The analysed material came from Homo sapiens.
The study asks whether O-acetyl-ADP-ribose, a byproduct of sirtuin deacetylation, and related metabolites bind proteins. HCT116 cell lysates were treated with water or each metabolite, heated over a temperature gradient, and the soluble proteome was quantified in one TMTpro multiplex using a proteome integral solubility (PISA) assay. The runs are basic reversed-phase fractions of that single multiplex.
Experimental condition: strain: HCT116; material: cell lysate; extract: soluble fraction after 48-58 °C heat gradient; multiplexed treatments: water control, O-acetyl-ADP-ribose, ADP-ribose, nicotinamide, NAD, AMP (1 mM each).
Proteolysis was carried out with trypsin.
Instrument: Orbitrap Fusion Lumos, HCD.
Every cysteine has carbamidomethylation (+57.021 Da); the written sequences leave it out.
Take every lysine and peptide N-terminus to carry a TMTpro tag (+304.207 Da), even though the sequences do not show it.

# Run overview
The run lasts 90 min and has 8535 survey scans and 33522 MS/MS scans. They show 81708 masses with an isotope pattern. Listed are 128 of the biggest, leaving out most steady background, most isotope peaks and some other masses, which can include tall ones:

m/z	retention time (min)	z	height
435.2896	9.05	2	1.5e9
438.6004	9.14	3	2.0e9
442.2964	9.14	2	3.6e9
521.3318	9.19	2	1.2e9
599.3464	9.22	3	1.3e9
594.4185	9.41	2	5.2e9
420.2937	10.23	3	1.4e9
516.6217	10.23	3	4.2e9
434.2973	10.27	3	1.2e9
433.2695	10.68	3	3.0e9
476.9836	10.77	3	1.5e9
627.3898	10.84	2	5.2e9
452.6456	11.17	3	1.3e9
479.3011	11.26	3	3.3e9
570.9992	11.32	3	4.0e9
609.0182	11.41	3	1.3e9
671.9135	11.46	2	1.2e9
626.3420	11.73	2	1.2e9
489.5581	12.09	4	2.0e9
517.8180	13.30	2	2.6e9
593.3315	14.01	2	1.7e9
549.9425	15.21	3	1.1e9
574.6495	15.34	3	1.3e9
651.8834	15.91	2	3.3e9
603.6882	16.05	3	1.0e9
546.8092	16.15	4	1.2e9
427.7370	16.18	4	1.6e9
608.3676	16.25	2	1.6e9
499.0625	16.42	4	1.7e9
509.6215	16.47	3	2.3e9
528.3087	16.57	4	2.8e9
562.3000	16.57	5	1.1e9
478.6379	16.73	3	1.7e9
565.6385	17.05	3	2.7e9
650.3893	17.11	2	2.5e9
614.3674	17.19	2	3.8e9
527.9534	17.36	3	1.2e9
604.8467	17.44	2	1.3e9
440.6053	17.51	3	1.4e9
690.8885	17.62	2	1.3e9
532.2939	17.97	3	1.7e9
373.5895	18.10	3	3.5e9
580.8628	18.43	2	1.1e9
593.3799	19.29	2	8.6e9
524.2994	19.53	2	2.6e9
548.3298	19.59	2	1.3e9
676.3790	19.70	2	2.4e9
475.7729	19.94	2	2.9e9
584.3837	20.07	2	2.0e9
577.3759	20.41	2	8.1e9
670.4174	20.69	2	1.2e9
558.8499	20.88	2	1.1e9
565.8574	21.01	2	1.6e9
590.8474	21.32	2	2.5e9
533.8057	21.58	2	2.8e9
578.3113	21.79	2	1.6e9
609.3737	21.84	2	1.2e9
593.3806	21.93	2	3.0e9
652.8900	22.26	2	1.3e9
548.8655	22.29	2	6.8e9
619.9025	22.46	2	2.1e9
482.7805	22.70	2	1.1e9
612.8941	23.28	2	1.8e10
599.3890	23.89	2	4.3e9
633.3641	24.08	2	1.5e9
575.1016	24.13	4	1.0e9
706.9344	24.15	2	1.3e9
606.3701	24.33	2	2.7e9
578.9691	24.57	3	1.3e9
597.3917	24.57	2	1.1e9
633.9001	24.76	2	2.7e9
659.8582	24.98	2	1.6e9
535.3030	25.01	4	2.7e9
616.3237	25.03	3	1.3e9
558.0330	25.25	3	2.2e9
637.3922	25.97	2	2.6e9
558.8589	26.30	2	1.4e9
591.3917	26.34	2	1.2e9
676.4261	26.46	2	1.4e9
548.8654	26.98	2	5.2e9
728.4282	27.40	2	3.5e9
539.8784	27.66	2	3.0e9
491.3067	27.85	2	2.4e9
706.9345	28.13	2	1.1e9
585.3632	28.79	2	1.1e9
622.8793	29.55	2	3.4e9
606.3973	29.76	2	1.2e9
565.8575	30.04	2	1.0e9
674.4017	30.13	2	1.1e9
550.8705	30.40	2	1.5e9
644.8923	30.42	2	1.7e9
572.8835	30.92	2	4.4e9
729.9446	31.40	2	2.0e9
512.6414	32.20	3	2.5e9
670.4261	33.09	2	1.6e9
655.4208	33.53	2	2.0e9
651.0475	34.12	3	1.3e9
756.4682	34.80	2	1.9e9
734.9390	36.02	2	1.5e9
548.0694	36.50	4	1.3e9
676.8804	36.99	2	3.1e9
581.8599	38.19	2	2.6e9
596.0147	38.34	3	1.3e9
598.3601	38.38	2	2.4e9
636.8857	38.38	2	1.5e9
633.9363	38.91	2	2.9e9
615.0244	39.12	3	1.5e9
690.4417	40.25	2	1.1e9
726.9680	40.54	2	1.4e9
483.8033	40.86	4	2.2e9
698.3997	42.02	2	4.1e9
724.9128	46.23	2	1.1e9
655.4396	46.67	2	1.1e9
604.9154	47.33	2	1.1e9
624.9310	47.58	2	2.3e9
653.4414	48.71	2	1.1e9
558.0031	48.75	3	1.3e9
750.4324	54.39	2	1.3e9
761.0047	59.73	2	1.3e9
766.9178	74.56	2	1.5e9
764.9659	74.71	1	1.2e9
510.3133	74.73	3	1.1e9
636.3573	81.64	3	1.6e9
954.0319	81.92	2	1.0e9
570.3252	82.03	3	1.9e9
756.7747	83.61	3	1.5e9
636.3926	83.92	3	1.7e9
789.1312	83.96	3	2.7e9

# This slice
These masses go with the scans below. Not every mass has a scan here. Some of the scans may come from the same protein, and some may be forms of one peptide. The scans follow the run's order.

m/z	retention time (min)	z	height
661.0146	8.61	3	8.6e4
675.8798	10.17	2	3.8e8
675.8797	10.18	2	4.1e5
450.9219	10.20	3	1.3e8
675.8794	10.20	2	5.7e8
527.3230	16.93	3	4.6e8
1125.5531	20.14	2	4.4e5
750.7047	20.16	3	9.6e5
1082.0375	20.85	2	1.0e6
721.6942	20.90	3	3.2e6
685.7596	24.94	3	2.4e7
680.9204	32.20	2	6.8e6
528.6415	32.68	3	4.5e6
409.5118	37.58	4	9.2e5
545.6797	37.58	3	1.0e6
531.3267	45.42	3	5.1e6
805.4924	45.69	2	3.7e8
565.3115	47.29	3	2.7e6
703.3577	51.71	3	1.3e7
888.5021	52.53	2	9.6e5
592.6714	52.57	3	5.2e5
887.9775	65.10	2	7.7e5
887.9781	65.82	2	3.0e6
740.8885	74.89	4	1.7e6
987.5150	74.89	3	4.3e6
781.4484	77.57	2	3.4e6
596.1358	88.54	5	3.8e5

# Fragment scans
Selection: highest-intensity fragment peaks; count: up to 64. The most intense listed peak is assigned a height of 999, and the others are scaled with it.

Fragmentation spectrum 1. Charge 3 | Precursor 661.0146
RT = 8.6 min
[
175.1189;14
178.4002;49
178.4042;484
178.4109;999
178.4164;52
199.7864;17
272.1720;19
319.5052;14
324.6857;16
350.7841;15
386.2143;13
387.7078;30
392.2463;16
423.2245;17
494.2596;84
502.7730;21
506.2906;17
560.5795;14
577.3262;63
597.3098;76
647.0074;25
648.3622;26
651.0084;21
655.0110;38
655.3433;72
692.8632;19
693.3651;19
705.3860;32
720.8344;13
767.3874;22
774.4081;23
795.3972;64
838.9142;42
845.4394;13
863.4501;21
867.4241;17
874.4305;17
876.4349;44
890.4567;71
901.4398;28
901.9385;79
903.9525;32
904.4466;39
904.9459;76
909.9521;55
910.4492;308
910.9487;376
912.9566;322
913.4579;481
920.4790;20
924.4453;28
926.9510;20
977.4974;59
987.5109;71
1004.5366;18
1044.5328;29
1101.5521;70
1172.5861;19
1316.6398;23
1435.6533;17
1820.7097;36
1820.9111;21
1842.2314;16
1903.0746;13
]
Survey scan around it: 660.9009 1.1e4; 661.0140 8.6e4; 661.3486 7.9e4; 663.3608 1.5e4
Fragment assignments:
ion	m/z
y1 +R	175.1189
y2 +P	272.1720
y4 +GG	386.2143
y6 +PN	597.3098
y10	1004.5366
y10^2+	502.7730
y19^2+	795.3972
b1 +S	392.2463
b3 +GG	506.2906
b4 +A	577.3262
b5 +A	648.3622
b6 +G	705.3860
b8 +SA	863.4501
b9 +G	920.4790
b10 +G	977.4974
b14^2+	692.8632
y9-NH3	890.4567
y10-NH3	987.5109
y10-NH3^2+	494.2596
y11-NH3	1044.5328
y12-NH3	1101.5521
y13-NH3	1172.5861
y15-NH3	1316.6398
b7-H2O	774.4081
b8-H2O	845.4394
precursor-H2O^3+	655.0110
precursor-NH3^3+	655.3433
b14^2+ isotope	693.3651
Peptide matches:
1. SGGAAGSAGGPPGRPNGGPR: secure

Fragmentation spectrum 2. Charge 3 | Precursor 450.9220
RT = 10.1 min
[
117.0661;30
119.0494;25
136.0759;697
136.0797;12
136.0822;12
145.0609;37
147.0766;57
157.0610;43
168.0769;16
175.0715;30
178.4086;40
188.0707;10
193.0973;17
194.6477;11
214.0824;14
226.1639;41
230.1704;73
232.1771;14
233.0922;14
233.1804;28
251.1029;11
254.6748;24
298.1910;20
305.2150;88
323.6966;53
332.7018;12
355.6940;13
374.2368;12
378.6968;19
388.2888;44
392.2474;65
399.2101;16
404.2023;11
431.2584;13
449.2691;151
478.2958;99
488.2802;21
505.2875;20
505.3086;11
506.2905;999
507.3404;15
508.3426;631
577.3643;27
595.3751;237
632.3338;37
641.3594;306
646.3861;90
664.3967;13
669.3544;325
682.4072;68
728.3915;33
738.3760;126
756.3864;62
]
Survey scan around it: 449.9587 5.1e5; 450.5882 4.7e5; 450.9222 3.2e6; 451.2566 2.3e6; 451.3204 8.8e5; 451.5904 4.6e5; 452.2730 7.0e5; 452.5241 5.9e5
Fragment assignments:
ion	m/z
y1^2+ +K	226.1639
y2 +G	508.3426
y2^2+	254.6748
y3 +S	595.3751
y3^2+	298.1910
y4 +S	682.4072
b1 +S	392.2474
b2 +G	449.2691
b3 +G	506.2905
b4 +Y	669.3544
b5 +S	756.3864
y3-H2O	577.3643
y4-H2O	664.3967
y4-H2O^2+	332.7018
b2-H2O	431.2584
b3-H2O	488.2802
b5-H2O	738.3760
a3	478.2958
a4	641.3594
a5	728.3915
int SG-CO	117.0661
int SG	145.0609
int SS-CO	147.0766
int SS-H2O	157.0610
int SS	175.0715
int YS-H2O	233.0922
int YS	251.1029
imm(Y)	136.0759
cleaved tag	305.2150
Peptide matches:
1. SGGYSSGK: secure

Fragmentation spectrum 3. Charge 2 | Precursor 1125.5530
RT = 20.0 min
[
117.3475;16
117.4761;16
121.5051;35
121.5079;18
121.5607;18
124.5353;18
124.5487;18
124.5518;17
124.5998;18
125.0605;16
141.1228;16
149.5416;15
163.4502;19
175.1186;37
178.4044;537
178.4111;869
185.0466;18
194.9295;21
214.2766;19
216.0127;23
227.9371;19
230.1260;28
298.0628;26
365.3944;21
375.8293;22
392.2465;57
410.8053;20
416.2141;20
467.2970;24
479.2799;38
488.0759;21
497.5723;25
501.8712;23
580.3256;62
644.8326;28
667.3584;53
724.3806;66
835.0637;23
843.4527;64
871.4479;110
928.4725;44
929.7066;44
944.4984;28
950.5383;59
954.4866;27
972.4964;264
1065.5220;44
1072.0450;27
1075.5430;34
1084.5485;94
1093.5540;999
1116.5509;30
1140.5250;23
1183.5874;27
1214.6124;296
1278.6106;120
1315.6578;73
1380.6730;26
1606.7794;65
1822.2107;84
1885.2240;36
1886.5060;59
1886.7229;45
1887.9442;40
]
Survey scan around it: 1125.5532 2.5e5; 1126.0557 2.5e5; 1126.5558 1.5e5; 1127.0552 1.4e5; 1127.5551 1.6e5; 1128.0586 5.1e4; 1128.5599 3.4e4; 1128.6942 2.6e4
Fragment assignments:
ion	m/z
y1 +R	175.1186
y14	1278.6106
b1 +S	392.2465
b2 +S	479.2799
b3 +T	580.3256
b4 +S	667.3584
b5 +G	724.3806
b6 +F	871.4479
b7 +T	972.4964
b10 +PGG	1183.5874
y14-CH4SO	1214.6124
y15-CH4SO	1315.6578
y18-CH4SO	1606.7794
b7-H2O	954.4866
a6	843.4527
a7	944.4984
precursor-CH4SO^2+	1093.5540
precursor-H2O^2+	1116.5509
Peptide matches:
1. SSTSGFTPGGGGSSVSM[Oxidation]IASR: probable

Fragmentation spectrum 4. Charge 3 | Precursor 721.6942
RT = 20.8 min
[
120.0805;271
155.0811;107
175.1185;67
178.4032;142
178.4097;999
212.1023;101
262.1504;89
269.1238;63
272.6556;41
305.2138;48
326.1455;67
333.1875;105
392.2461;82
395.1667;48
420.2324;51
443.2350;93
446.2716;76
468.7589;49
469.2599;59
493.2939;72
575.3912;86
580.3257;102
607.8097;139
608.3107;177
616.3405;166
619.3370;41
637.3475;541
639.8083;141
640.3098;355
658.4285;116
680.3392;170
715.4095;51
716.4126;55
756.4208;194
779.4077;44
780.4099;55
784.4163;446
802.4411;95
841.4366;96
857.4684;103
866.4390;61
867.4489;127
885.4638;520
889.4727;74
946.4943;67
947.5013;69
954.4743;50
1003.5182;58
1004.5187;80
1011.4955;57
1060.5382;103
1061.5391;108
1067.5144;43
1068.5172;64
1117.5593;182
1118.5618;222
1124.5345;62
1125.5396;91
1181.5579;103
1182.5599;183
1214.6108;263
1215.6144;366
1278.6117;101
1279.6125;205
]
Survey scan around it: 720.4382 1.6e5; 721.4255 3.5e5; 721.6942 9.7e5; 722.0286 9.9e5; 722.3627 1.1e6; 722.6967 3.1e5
Relative to scan 3, this peptide measures about 87.03 Da lighter. Shared peaks include that scan's b1, y1 and y14. Moved by the same mass: that scan's b3 to 493.2939 (b2 here), b4 to 580.3257 (b3 here), b5 to 637.3475 (b4 here), b6 to 784.4163 (b5 here), b7 to 885.4638 (b6 here).
Fragment assignments:
ion	m/z
y1 +R	175.1185
y2 +S	262.1504
y3 +A	333.1875
y4 +I	446.2716
y6 +SM[Oxidation]	680.3392
y7 +V	779.4077
y8 +S	866.4390
y11 +GGS	1067.5144
y12 +G	1124.5345
y13 +G	1181.5579
y14 +P	1278.6117
y14^2+	639.8083
b1 +S	392.2461
b2 +T	493.2939
b3 +S	580.3257
b4 +G	637.3475
b5 +F	784.4163
b6 +T	885.4638
y6-CH4SO	616.3405
y7-CH4SO	715.4095
y8-CH4SO	802.4411
y9-CH4SO	889.4727
y10-CH4SO	946.4943
y11-CH4SO	1003.5182
y12-CH4SO	1060.5382
y13-CH4SO	1117.5593
y14-CH4SO	1214.6108
y14-CH4SO^2+	607.8097
b4-H2O	619.3370
b6-H2O	867.4489
b12-H2O	1279.6125
a5	756.4208
a6	857.4684
int PGG	212.1023
int PGGG	269.1238
int PGGGG	326.1455
imm(F)	120.0805
cleaved tag	305.2138
y14-CH4SO^2+ isotope	608.3107
y10-CH4SO isotope	947.5013
y12-CH4SO isotope	1061.5391
y13-CH4SO isotope	1118.5618
y14-CH4SO isotope	1215.6144
Peptide matches:
1. STSGFTPGGGGSSVSM[Oxidation]IASR: secure

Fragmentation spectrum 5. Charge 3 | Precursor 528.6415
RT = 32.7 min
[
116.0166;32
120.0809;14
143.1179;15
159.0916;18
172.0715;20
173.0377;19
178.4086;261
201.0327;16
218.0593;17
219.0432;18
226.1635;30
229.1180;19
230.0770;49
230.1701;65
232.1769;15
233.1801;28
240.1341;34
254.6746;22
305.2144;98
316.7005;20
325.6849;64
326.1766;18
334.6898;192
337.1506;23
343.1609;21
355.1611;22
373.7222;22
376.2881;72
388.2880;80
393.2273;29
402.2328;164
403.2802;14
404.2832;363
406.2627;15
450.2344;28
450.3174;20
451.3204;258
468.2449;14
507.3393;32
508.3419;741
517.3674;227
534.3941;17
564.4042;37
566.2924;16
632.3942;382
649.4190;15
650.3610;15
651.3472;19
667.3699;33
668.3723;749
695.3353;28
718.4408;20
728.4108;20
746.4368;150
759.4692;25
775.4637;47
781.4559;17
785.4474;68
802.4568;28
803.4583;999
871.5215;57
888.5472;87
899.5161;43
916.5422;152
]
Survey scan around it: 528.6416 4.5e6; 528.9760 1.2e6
Fragment assignments:
ion	m/z
y1 +K	451.3204
y1^2+	226.1635
y2 +G	508.3419
y2^2+	254.6746
y3 +C	668.3723
y3^2+	334.6898
y4 +L	781.4559
b1 +V	404.2832
b2 +L	517.3674
b3 +D	632.3942
b4 +N	746.4368
b5 +G	803.4583
b6 +L	916.5422
y3-H2O	650.3610
y3-NH3	651.3472
y3-NH3^2+	326.1766
b5-H2O	785.4474
b6-NH3	899.5161
a1	376.2881
a4	718.4408
a5	775.4637
a6	888.5472
int NG	172.0715
int CG	218.0593
int LD	229.1180
int DN	230.0770
int LDN	343.1609
cleaved tag	305.2144
Peptide matches:
1. VLDNGLCGK: secure

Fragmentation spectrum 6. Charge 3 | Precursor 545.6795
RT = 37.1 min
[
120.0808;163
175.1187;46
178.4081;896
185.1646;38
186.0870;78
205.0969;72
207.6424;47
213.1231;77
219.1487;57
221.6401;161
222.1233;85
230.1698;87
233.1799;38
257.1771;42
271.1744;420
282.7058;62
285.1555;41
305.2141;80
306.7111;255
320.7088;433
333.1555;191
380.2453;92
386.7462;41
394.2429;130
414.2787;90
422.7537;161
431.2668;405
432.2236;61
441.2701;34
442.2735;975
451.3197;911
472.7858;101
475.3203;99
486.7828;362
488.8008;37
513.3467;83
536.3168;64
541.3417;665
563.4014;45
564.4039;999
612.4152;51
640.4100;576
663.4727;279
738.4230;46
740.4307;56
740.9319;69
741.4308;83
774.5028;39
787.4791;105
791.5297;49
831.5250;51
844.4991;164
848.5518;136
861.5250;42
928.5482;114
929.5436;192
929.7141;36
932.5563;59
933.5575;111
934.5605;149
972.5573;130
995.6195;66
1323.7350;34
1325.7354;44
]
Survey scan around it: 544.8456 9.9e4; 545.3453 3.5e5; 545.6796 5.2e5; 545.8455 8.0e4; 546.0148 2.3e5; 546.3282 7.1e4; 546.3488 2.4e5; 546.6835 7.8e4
Fragment assignments:
ion	m/z
y1 +K	451.3197
y2 +I	564.4039
y2^2+	282.7058
y3 +V	663.4727
y4 +Q	791.5297
y5 +G	848.5518
y6 +F	995.6195
b1 +H	442.2735
b1^2+	221.6401
b2 +V	541.3417
b2^2+	271.1744
b3 +V	640.4100
b3^2+	320.7088
b4 +F	787.4791
b4^2+	394.2429
b5 +G	844.4991
b5^2+	422.7537
b6 +Q	972.5573
b6^2+	486.7828
b7^2+ +V	536.3168
y4-NH3	774.5028
y5-NH3	831.5250
a1	414.2787
a2	513.3467
a3	612.4152
int GQ	186.0870
int FG	205.0969
int GQV	285.1555
int FGQ	333.1555
int VFGQ	432.2236
imm(F)	120.0808
cleaved tag	305.2141
Peptide matches:
1. HVVFGQVIK: secure

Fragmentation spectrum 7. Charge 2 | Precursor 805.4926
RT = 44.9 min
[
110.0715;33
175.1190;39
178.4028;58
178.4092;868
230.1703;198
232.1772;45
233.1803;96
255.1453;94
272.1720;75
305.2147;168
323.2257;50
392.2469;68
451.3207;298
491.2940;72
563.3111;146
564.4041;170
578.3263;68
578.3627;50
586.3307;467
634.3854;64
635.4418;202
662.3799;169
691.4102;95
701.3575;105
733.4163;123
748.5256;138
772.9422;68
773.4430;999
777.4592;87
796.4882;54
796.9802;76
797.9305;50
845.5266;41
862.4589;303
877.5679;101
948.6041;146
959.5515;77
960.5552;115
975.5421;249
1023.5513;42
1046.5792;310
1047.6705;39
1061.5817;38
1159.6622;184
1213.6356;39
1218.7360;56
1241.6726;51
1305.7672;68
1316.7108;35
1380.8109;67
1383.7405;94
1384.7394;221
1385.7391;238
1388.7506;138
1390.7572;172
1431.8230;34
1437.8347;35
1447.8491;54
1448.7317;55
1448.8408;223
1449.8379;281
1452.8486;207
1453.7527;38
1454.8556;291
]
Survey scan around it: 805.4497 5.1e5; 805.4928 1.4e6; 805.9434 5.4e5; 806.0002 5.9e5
Fragment assignments:
ion	m/z
y1 +K	451.3207
y2 +L	564.4041
y3 +A	635.4418
y4 +L	748.5256
y5 +E	877.5679
y6 +A	948.6041
y7 +V	1047.6705
y9 +GN	1218.7360
b1 +S	392.2469
b3 +GN	563.3111
b4 +V	662.3799
b5 +A	733.4163
b6 +E	862.4589
b7 +L	975.5421
b8 +A	1046.5792
b9 +L	1159.6622
a4	634.3854
precursor-H2O^2+	796.4882
precursor-NH3^2+	796.9802
cleaved tag	305.2147
Peptide matches:
1. SGNVAELALK: secure

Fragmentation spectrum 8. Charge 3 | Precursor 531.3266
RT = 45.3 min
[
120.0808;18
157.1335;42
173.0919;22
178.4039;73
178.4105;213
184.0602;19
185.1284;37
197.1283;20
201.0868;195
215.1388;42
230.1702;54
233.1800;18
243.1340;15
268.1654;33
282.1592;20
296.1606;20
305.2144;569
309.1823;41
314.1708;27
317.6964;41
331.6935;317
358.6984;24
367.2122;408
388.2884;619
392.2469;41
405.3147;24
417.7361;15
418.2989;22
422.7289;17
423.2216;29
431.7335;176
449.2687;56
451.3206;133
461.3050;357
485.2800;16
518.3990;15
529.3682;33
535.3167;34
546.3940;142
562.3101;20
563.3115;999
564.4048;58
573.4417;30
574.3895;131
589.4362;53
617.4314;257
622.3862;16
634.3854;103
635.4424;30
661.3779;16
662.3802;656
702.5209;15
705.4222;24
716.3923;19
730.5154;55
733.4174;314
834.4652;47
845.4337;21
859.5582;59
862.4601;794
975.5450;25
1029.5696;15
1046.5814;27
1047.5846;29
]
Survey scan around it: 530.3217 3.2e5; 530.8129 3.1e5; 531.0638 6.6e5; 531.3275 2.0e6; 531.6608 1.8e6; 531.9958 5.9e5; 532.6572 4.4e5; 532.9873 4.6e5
Fragment assignments: no ion series assigned
Peptide matches: no peptide assigned

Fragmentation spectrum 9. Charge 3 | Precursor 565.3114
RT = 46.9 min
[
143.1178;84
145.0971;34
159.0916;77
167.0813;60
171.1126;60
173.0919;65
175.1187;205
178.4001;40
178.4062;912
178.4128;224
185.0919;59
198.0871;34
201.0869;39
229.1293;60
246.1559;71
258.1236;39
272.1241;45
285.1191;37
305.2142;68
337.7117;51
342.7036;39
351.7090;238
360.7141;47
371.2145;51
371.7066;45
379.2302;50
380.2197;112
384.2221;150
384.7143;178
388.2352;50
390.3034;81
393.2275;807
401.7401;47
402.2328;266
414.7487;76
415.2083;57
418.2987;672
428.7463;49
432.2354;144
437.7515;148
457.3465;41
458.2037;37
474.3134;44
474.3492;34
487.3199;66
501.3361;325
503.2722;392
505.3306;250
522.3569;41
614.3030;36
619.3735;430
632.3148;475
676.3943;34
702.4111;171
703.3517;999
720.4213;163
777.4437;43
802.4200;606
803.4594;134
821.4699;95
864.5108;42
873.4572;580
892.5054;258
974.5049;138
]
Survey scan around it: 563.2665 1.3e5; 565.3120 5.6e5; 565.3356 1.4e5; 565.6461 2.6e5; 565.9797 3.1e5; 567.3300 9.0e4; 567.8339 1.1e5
Fragment assignments:
ion	m/z
y1 +R	175.1187
y2 +A	246.1559
y3 +W	432.2354
y4 +A	503.2722
y5 +E	632.3148
y6 +A	703.3517
y7 +V	802.4200
y8 +A	873.4572
y9 +T	974.5049
b1 +L	418.2987
b2 +S	505.3306
b3 +N	619.3735
b4 +T	720.4213
b5 +T	821.4699
b6 +A	892.5054
y2-NH3	229.1293
y3-NH3	415.2083
y5-H2O	614.3030
b2-H2O	487.3199
b4-H2O	702.4111
b5-H2O	803.4594
a1	390.3034
a6	864.5108
int AV-CO	143.1178
int TA-CO	145.0971
int AV	171.1126
int TA	173.0919
int AE	201.0869
int AW	258.1236
int AEA	272.1241
int AEAW	458.2037
imm(W)	159.0916
cleaved tag	305.2142
Peptide matches:
1. LSNTTAVAEAWAR: secure

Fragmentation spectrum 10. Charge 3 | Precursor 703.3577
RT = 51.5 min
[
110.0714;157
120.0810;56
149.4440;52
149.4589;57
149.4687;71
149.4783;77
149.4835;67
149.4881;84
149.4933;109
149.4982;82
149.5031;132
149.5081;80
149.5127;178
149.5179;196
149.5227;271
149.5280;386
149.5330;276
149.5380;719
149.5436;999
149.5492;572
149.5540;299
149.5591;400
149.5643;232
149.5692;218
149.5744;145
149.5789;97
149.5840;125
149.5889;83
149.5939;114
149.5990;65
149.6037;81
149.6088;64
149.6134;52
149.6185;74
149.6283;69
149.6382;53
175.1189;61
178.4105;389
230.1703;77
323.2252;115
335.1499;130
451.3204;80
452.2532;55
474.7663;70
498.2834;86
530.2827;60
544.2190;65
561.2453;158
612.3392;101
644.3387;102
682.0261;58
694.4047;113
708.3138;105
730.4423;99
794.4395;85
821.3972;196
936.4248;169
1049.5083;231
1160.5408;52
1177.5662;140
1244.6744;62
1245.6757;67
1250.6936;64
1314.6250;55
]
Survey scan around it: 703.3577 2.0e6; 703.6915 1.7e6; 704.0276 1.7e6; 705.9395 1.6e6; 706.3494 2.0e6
Fragment assignments:
ion	m/z
y1 +R	175.1189
y2 +C	335.1499
y4 +PE	561.2453
y5 +F	708.3138
y6 +L	821.3972
y7 +D	936.4248
y8 +L	1049.5083
y9 +Q	1177.5662
y10 +H	1314.6250
b1 +M[Oxidation]	452.2532
b4 +QLT	794.4395
b6^2+ +HQ	530.2827
b8^2+ +LD	644.3387
y4-NH3	544.2190
y9-NH3	1160.5408
b4-CH4SO	730.4423
precursor-CH4SO^3+	682.0261
imm(H)	110.0714
imm(F)	120.0810
Peptide matches:
1. M[Oxidation]QLTHQLDLFPECR: secure

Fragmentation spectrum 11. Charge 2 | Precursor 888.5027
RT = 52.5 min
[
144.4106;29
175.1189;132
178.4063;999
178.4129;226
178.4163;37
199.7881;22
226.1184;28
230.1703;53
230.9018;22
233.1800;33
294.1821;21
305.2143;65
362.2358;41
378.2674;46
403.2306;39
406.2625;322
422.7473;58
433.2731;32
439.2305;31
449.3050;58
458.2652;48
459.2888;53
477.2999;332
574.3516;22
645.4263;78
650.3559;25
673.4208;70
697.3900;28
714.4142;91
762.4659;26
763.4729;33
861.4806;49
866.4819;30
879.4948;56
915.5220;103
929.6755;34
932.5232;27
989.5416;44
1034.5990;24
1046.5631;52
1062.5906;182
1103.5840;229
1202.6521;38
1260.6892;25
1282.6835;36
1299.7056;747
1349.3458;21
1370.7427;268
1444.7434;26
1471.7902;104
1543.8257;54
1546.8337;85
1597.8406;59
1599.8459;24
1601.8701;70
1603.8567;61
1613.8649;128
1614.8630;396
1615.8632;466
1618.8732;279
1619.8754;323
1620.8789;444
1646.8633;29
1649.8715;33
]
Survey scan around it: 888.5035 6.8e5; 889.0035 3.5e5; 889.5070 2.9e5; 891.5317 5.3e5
Fragment assignments:
ion	m/z
y1 +R	175.1189
y3 +VE	403.2306
y6 +PTI	714.4142
y7 +F	861.4806
y8 +A	932.5232
y9 +G	989.5416
y10 +G	1046.5631
y11 +G	1103.5840
y12 +V	1202.6521
y13 +P	1299.7056
y13^2+	650.3559
y14 +A	1370.7427
b1 +T	406.2625
b2 +A	477.2999
b3 +P	574.3516
b4 +V	673.4208
b8	915.5220
b9 +F	1062.5906
b11 +PT	1260.6892
y6-NH3	697.3900
y13-NH3	1282.6835
b2-H2O	459.2888
a1	378.2674
a2	449.3050
a4	645.4263
a9	1034.5990
precursor-H2O^2+	879.4948
int PVGGGA	439.2305
cleaved tag	305.2143
Peptide matches:
1. TAPVGGGAFPTIVER: secure

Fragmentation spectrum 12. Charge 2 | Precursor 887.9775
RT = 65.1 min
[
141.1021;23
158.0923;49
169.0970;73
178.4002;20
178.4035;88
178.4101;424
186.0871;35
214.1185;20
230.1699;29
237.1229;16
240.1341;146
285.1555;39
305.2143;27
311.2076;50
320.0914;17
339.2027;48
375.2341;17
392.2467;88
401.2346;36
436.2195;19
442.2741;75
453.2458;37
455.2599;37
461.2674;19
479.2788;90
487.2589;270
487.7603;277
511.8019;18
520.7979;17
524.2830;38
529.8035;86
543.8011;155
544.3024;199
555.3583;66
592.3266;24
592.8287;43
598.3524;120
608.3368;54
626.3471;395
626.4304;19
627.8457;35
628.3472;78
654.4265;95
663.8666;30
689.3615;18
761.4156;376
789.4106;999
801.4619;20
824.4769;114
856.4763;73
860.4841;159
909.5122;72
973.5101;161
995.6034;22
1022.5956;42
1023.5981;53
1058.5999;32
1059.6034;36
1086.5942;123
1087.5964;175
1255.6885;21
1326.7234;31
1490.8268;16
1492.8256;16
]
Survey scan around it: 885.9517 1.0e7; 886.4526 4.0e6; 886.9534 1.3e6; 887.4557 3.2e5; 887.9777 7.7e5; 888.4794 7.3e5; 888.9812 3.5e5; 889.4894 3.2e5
Fragment assignments:
ion	m/z
y2 +AF	237.1229
y7	689.3615
b1 +H	442.2741
b2 +L	555.3583
b3 +V	654.4265
b4 +M[Oxidation]	801.4619
b6 +GD	973.5101
b7 +I	1086.5942
b7^2+	543.8011
b8^2+ +P	592.3266
b9^2+ +A	627.8457
b6-CH4SO	909.5122
b7-CH4SO	1022.5956
a3	626.4304
a7	1058.5999
cleaved tag	305.2143
b7^2+ isotope	544.3024
b7-CH4SO isotope	1023.5981
a7 isotope	1059.6034
Peptide matches:
1. HLVM[Oxidation]GDIPAAVNAF: secure

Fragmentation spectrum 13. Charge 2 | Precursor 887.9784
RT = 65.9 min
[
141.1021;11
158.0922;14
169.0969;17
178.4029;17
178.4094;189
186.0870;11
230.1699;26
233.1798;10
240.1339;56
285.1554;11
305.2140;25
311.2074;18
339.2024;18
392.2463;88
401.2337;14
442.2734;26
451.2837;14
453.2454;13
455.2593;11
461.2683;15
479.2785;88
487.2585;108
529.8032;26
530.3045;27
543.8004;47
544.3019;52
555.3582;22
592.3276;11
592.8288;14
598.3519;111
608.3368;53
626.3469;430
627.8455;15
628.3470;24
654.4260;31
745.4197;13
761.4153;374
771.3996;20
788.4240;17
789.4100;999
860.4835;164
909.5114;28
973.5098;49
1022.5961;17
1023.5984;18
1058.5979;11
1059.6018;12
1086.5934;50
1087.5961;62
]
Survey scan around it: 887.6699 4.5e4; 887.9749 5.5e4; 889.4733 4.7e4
Same precursor as scan 12. Recurring here: scan 12's b1, b2, b3, b6, b7, b7^2+, b8^2+ and b9^2+.
Fragment assignments:
ion	m/z
b1 +H	442.2734
b2 +L	555.3582
b3 +V	654.4260
b6 +M[Oxidation]GD	973.5098
b7 +I	1086.5934
b7^2+	543.8004
b8^2+ +P	592.3276
b9^2+ +A	627.8455
b6-CH4SO	909.5114
b7-CH4SO	1022.5961
a7	1058.5979
cleaved tag	305.2140
b7^2+ isotope	544.3019
b8^2+ isotope	592.8288
b7-CH4SO isotope	1023.5984
a7 isotope	1059.6018
b7 isotope	1087.5961
Peptide matches:
1. HLVM[Oxidation]GDIPAAVNAF: favoured

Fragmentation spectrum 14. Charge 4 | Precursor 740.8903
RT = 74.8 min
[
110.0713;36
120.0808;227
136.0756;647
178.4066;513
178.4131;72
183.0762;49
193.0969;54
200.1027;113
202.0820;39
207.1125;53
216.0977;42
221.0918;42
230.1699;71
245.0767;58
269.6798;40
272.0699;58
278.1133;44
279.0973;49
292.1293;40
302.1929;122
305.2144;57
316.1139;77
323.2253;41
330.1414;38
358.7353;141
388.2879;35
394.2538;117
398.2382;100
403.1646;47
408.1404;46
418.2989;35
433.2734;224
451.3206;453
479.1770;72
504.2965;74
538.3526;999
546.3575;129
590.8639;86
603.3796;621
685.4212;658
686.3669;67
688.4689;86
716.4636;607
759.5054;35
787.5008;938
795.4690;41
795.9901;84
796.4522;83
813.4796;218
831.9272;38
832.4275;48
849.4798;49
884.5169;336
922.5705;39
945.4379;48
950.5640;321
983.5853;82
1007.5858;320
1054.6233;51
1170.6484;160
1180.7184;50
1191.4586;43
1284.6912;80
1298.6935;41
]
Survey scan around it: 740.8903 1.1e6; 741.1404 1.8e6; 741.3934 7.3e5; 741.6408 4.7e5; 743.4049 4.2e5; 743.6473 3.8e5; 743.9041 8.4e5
Fragment assignments:
ion	m/z
y1 +K	451.3206
y2 +S	538.3526
y2^2+	269.6798
y3 +F	685.4212
y4 +Q	813.4796
y5 +A	884.5169
y6 +V	983.5853
y7 +A	1054.6233
y9 +DE	1298.6935
b1 +Q	433.2734
b2 +L	546.3575
b3 +G	603.3796
b4 +L	716.4636
b5 +A	787.5008
b6 +Y	950.5640
b7 +G	1007.5858
b8 +Y	1170.6484
b9 +N	1284.6912
y4-H2O	795.4690
y4-NH3	796.4522
y4-H2O^2+	398.2382
a4	688.4689
a5	759.5054
a6	922.5705
int YG-CO	193.0969
int AQ	200.1027
int NS	202.0820
int SQ	216.0977
int YG	221.0918
int DE	245.0767
int YN	278.1133
int YD	279.0973
int QY	292.1293
int DEA	316.1139
int NSQ	330.1414
int YDE	408.1404
int YDEA	479.1770
imm(F)	120.0808
imm(Y)	136.0756
cleaved tag	305.2144
Peptide matches:
1. QLGLAYGYNSQYDEAVAQFSK: secure

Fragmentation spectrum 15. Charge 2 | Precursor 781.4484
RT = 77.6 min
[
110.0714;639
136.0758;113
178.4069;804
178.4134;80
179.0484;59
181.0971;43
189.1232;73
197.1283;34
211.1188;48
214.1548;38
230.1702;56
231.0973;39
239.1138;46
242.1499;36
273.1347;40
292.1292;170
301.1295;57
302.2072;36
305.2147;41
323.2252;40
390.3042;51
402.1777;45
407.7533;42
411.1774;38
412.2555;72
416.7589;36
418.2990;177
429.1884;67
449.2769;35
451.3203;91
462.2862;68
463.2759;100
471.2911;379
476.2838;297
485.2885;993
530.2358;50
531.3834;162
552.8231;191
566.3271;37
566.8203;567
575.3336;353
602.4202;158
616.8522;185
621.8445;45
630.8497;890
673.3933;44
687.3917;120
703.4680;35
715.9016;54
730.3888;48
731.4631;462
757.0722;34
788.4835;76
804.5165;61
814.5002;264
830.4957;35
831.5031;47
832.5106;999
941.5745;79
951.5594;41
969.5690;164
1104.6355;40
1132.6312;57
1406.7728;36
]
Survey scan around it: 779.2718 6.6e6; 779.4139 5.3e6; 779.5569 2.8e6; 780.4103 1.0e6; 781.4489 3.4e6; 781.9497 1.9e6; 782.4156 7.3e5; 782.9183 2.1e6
Fragment assignments:
ion	m/z
y2 +GL	189.1232
y3 +L	302.2072
y6 +HYQ	730.3888
b1 +L	418.2990
b2 +L	531.3834
b3 +A	602.4202
b4 +E	731.4631
b5 +T	832.5106
b6 +H	969.5690
b6^2+	485.2885
b7 +Y	1132.6312
b7^2+	566.8203
b8^2+ +Q	630.8497
b9^2+ +L	687.3917
b10^2+ +G	715.9016
y4-H2O	412.2555
b5-H2O	814.5002
b6-H2O	951.5594
b6-H2O^2+	476.2838
b8-H2O^2+	621.8445
a1	390.3042
a4	703.4680
a5	804.5165
a6	941.5745
a7	1104.6355
int TH-CO	211.1188
int QL-CO	214.1548
int ET	231.0973
int TH	239.1138
int QL	242.1499
int HY-CO	273.1347
int YQ	292.1292
int HY	301.1295
int THY	402.1777
int HYQ	429.1884
int THYQ	530.2358
imm(H)	110.0714
imm(Y)	136.0758
cleaved tag	305.2147
Peptide matches:
1. LLAETHYQLGL: secure

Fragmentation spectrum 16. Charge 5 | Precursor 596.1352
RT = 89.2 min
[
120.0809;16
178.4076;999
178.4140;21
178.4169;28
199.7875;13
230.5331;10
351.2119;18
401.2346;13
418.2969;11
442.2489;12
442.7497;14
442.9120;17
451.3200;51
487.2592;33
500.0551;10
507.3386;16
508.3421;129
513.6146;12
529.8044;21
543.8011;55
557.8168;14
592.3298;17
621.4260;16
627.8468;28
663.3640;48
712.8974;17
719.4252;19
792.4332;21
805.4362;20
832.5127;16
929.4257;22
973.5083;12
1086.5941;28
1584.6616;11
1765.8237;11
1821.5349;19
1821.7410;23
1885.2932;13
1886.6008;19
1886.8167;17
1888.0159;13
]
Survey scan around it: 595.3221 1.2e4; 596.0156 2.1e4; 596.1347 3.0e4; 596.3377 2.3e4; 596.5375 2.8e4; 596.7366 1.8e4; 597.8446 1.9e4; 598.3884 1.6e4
Relative to scan 12, this peptide measures about 1201.70 Da heavier. The peaks in common include that scan's b6, b7, b7^2+, b8^2+ and b9^2+.
Fragment assignments:
ion	m/z
y1 +K	451.3200
y2 +G	508.3421
y3 +L	621.4260
b4^2+	401.2346
b6 +GD	973.5083
b6^2+	487.2592
b7 +I	1086.5941
b7^2+	543.8011
b8^2+ +P	592.3298
b9^2+ +A	627.8468
b10^2+ +A	663.3640
b11^2+ +V	712.8974
b13^2+ +NA	805.4362
imm(F)	120.0809
Peptide matches:
1. HLVM[Oxidation]GDIPAAVNAFQEAASLLGK: secure

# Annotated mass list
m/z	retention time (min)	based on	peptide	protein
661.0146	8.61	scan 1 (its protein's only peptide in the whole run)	SGGAAGSAGGPPGRPNGGPR	HOXB4 (rests on one peptide)
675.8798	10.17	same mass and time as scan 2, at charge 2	SGGYSSGK	PDIA6
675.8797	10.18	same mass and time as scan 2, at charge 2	SGGYSSGK	PDIA6
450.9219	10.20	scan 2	SGGYSSGK	PDIA6
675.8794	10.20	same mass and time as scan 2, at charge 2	SGGYSSGK	PDIA6
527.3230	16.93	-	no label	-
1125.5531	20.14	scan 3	SSTSGFTPGGGGSSVSM[Oxidation]IASR	NASP
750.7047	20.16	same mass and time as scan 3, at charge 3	SSTSGFTPGGGGSSVSM[Oxidation]IASR	NASP
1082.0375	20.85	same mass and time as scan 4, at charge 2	STSGFTPGGGGSSVSM[Oxidation]IASR	NASP
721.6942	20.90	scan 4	STSGFTPGGGGSSVSM[Oxidation]IASR	NASP
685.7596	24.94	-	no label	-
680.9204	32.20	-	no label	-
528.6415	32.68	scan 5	VLDNGLCGK	CAPG
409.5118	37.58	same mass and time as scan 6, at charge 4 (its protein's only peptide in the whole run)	HVVFGQVIK	PPID (rests on one peptide)
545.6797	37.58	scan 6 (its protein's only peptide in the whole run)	HVVFGQVIK	PPID (rests on one peptide)
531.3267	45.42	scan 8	no label	-
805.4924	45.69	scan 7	SGNVAELALK	NASP
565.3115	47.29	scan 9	LSNTTAVAEAWAR	TUBA1C
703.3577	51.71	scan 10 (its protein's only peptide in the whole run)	M[Oxidation]QLTHQLDLFPECR	TPRKB (rests on one peptide)
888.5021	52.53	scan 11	TAPVGGGAFPTIVER	PDIA6
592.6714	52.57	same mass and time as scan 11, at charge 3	TAPVGGGAFPTIVER	PDIA6
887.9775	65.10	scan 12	HLVM[Oxidation]GDIPAAVNAF	NASP
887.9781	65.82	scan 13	HLVM[Oxidation]GDIPAAVNAF (uncertain)	NASP, if the peptide is right
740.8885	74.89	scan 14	QLGLAYGYNSQYDEAVAQFSK	NASP
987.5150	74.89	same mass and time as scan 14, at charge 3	QLGLAYGYNSQYDEAVAQFSK	NASP
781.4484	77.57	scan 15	LLAETHYQLGL	NASP
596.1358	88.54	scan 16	HLVM[Oxidation]GDIPAAVNAFQEAASLLGK	NASP

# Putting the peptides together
- Scans 2 and 11: 2 peptides of Protein disulfide-isomerase A6 (PDIA6, Q15084). These scans cover residues 143-150 and 395-409 of its 440 residues.
- Scans 3, 4, 7, 12, 14, 15 and 16: 7 peptides of Nuclear autoantigenic sperm protein (NASP, P49321). These scans cover residues 53-75, 582-609, 662-671 and 677-697 of its 788 residues. Scan 13 may belong here too.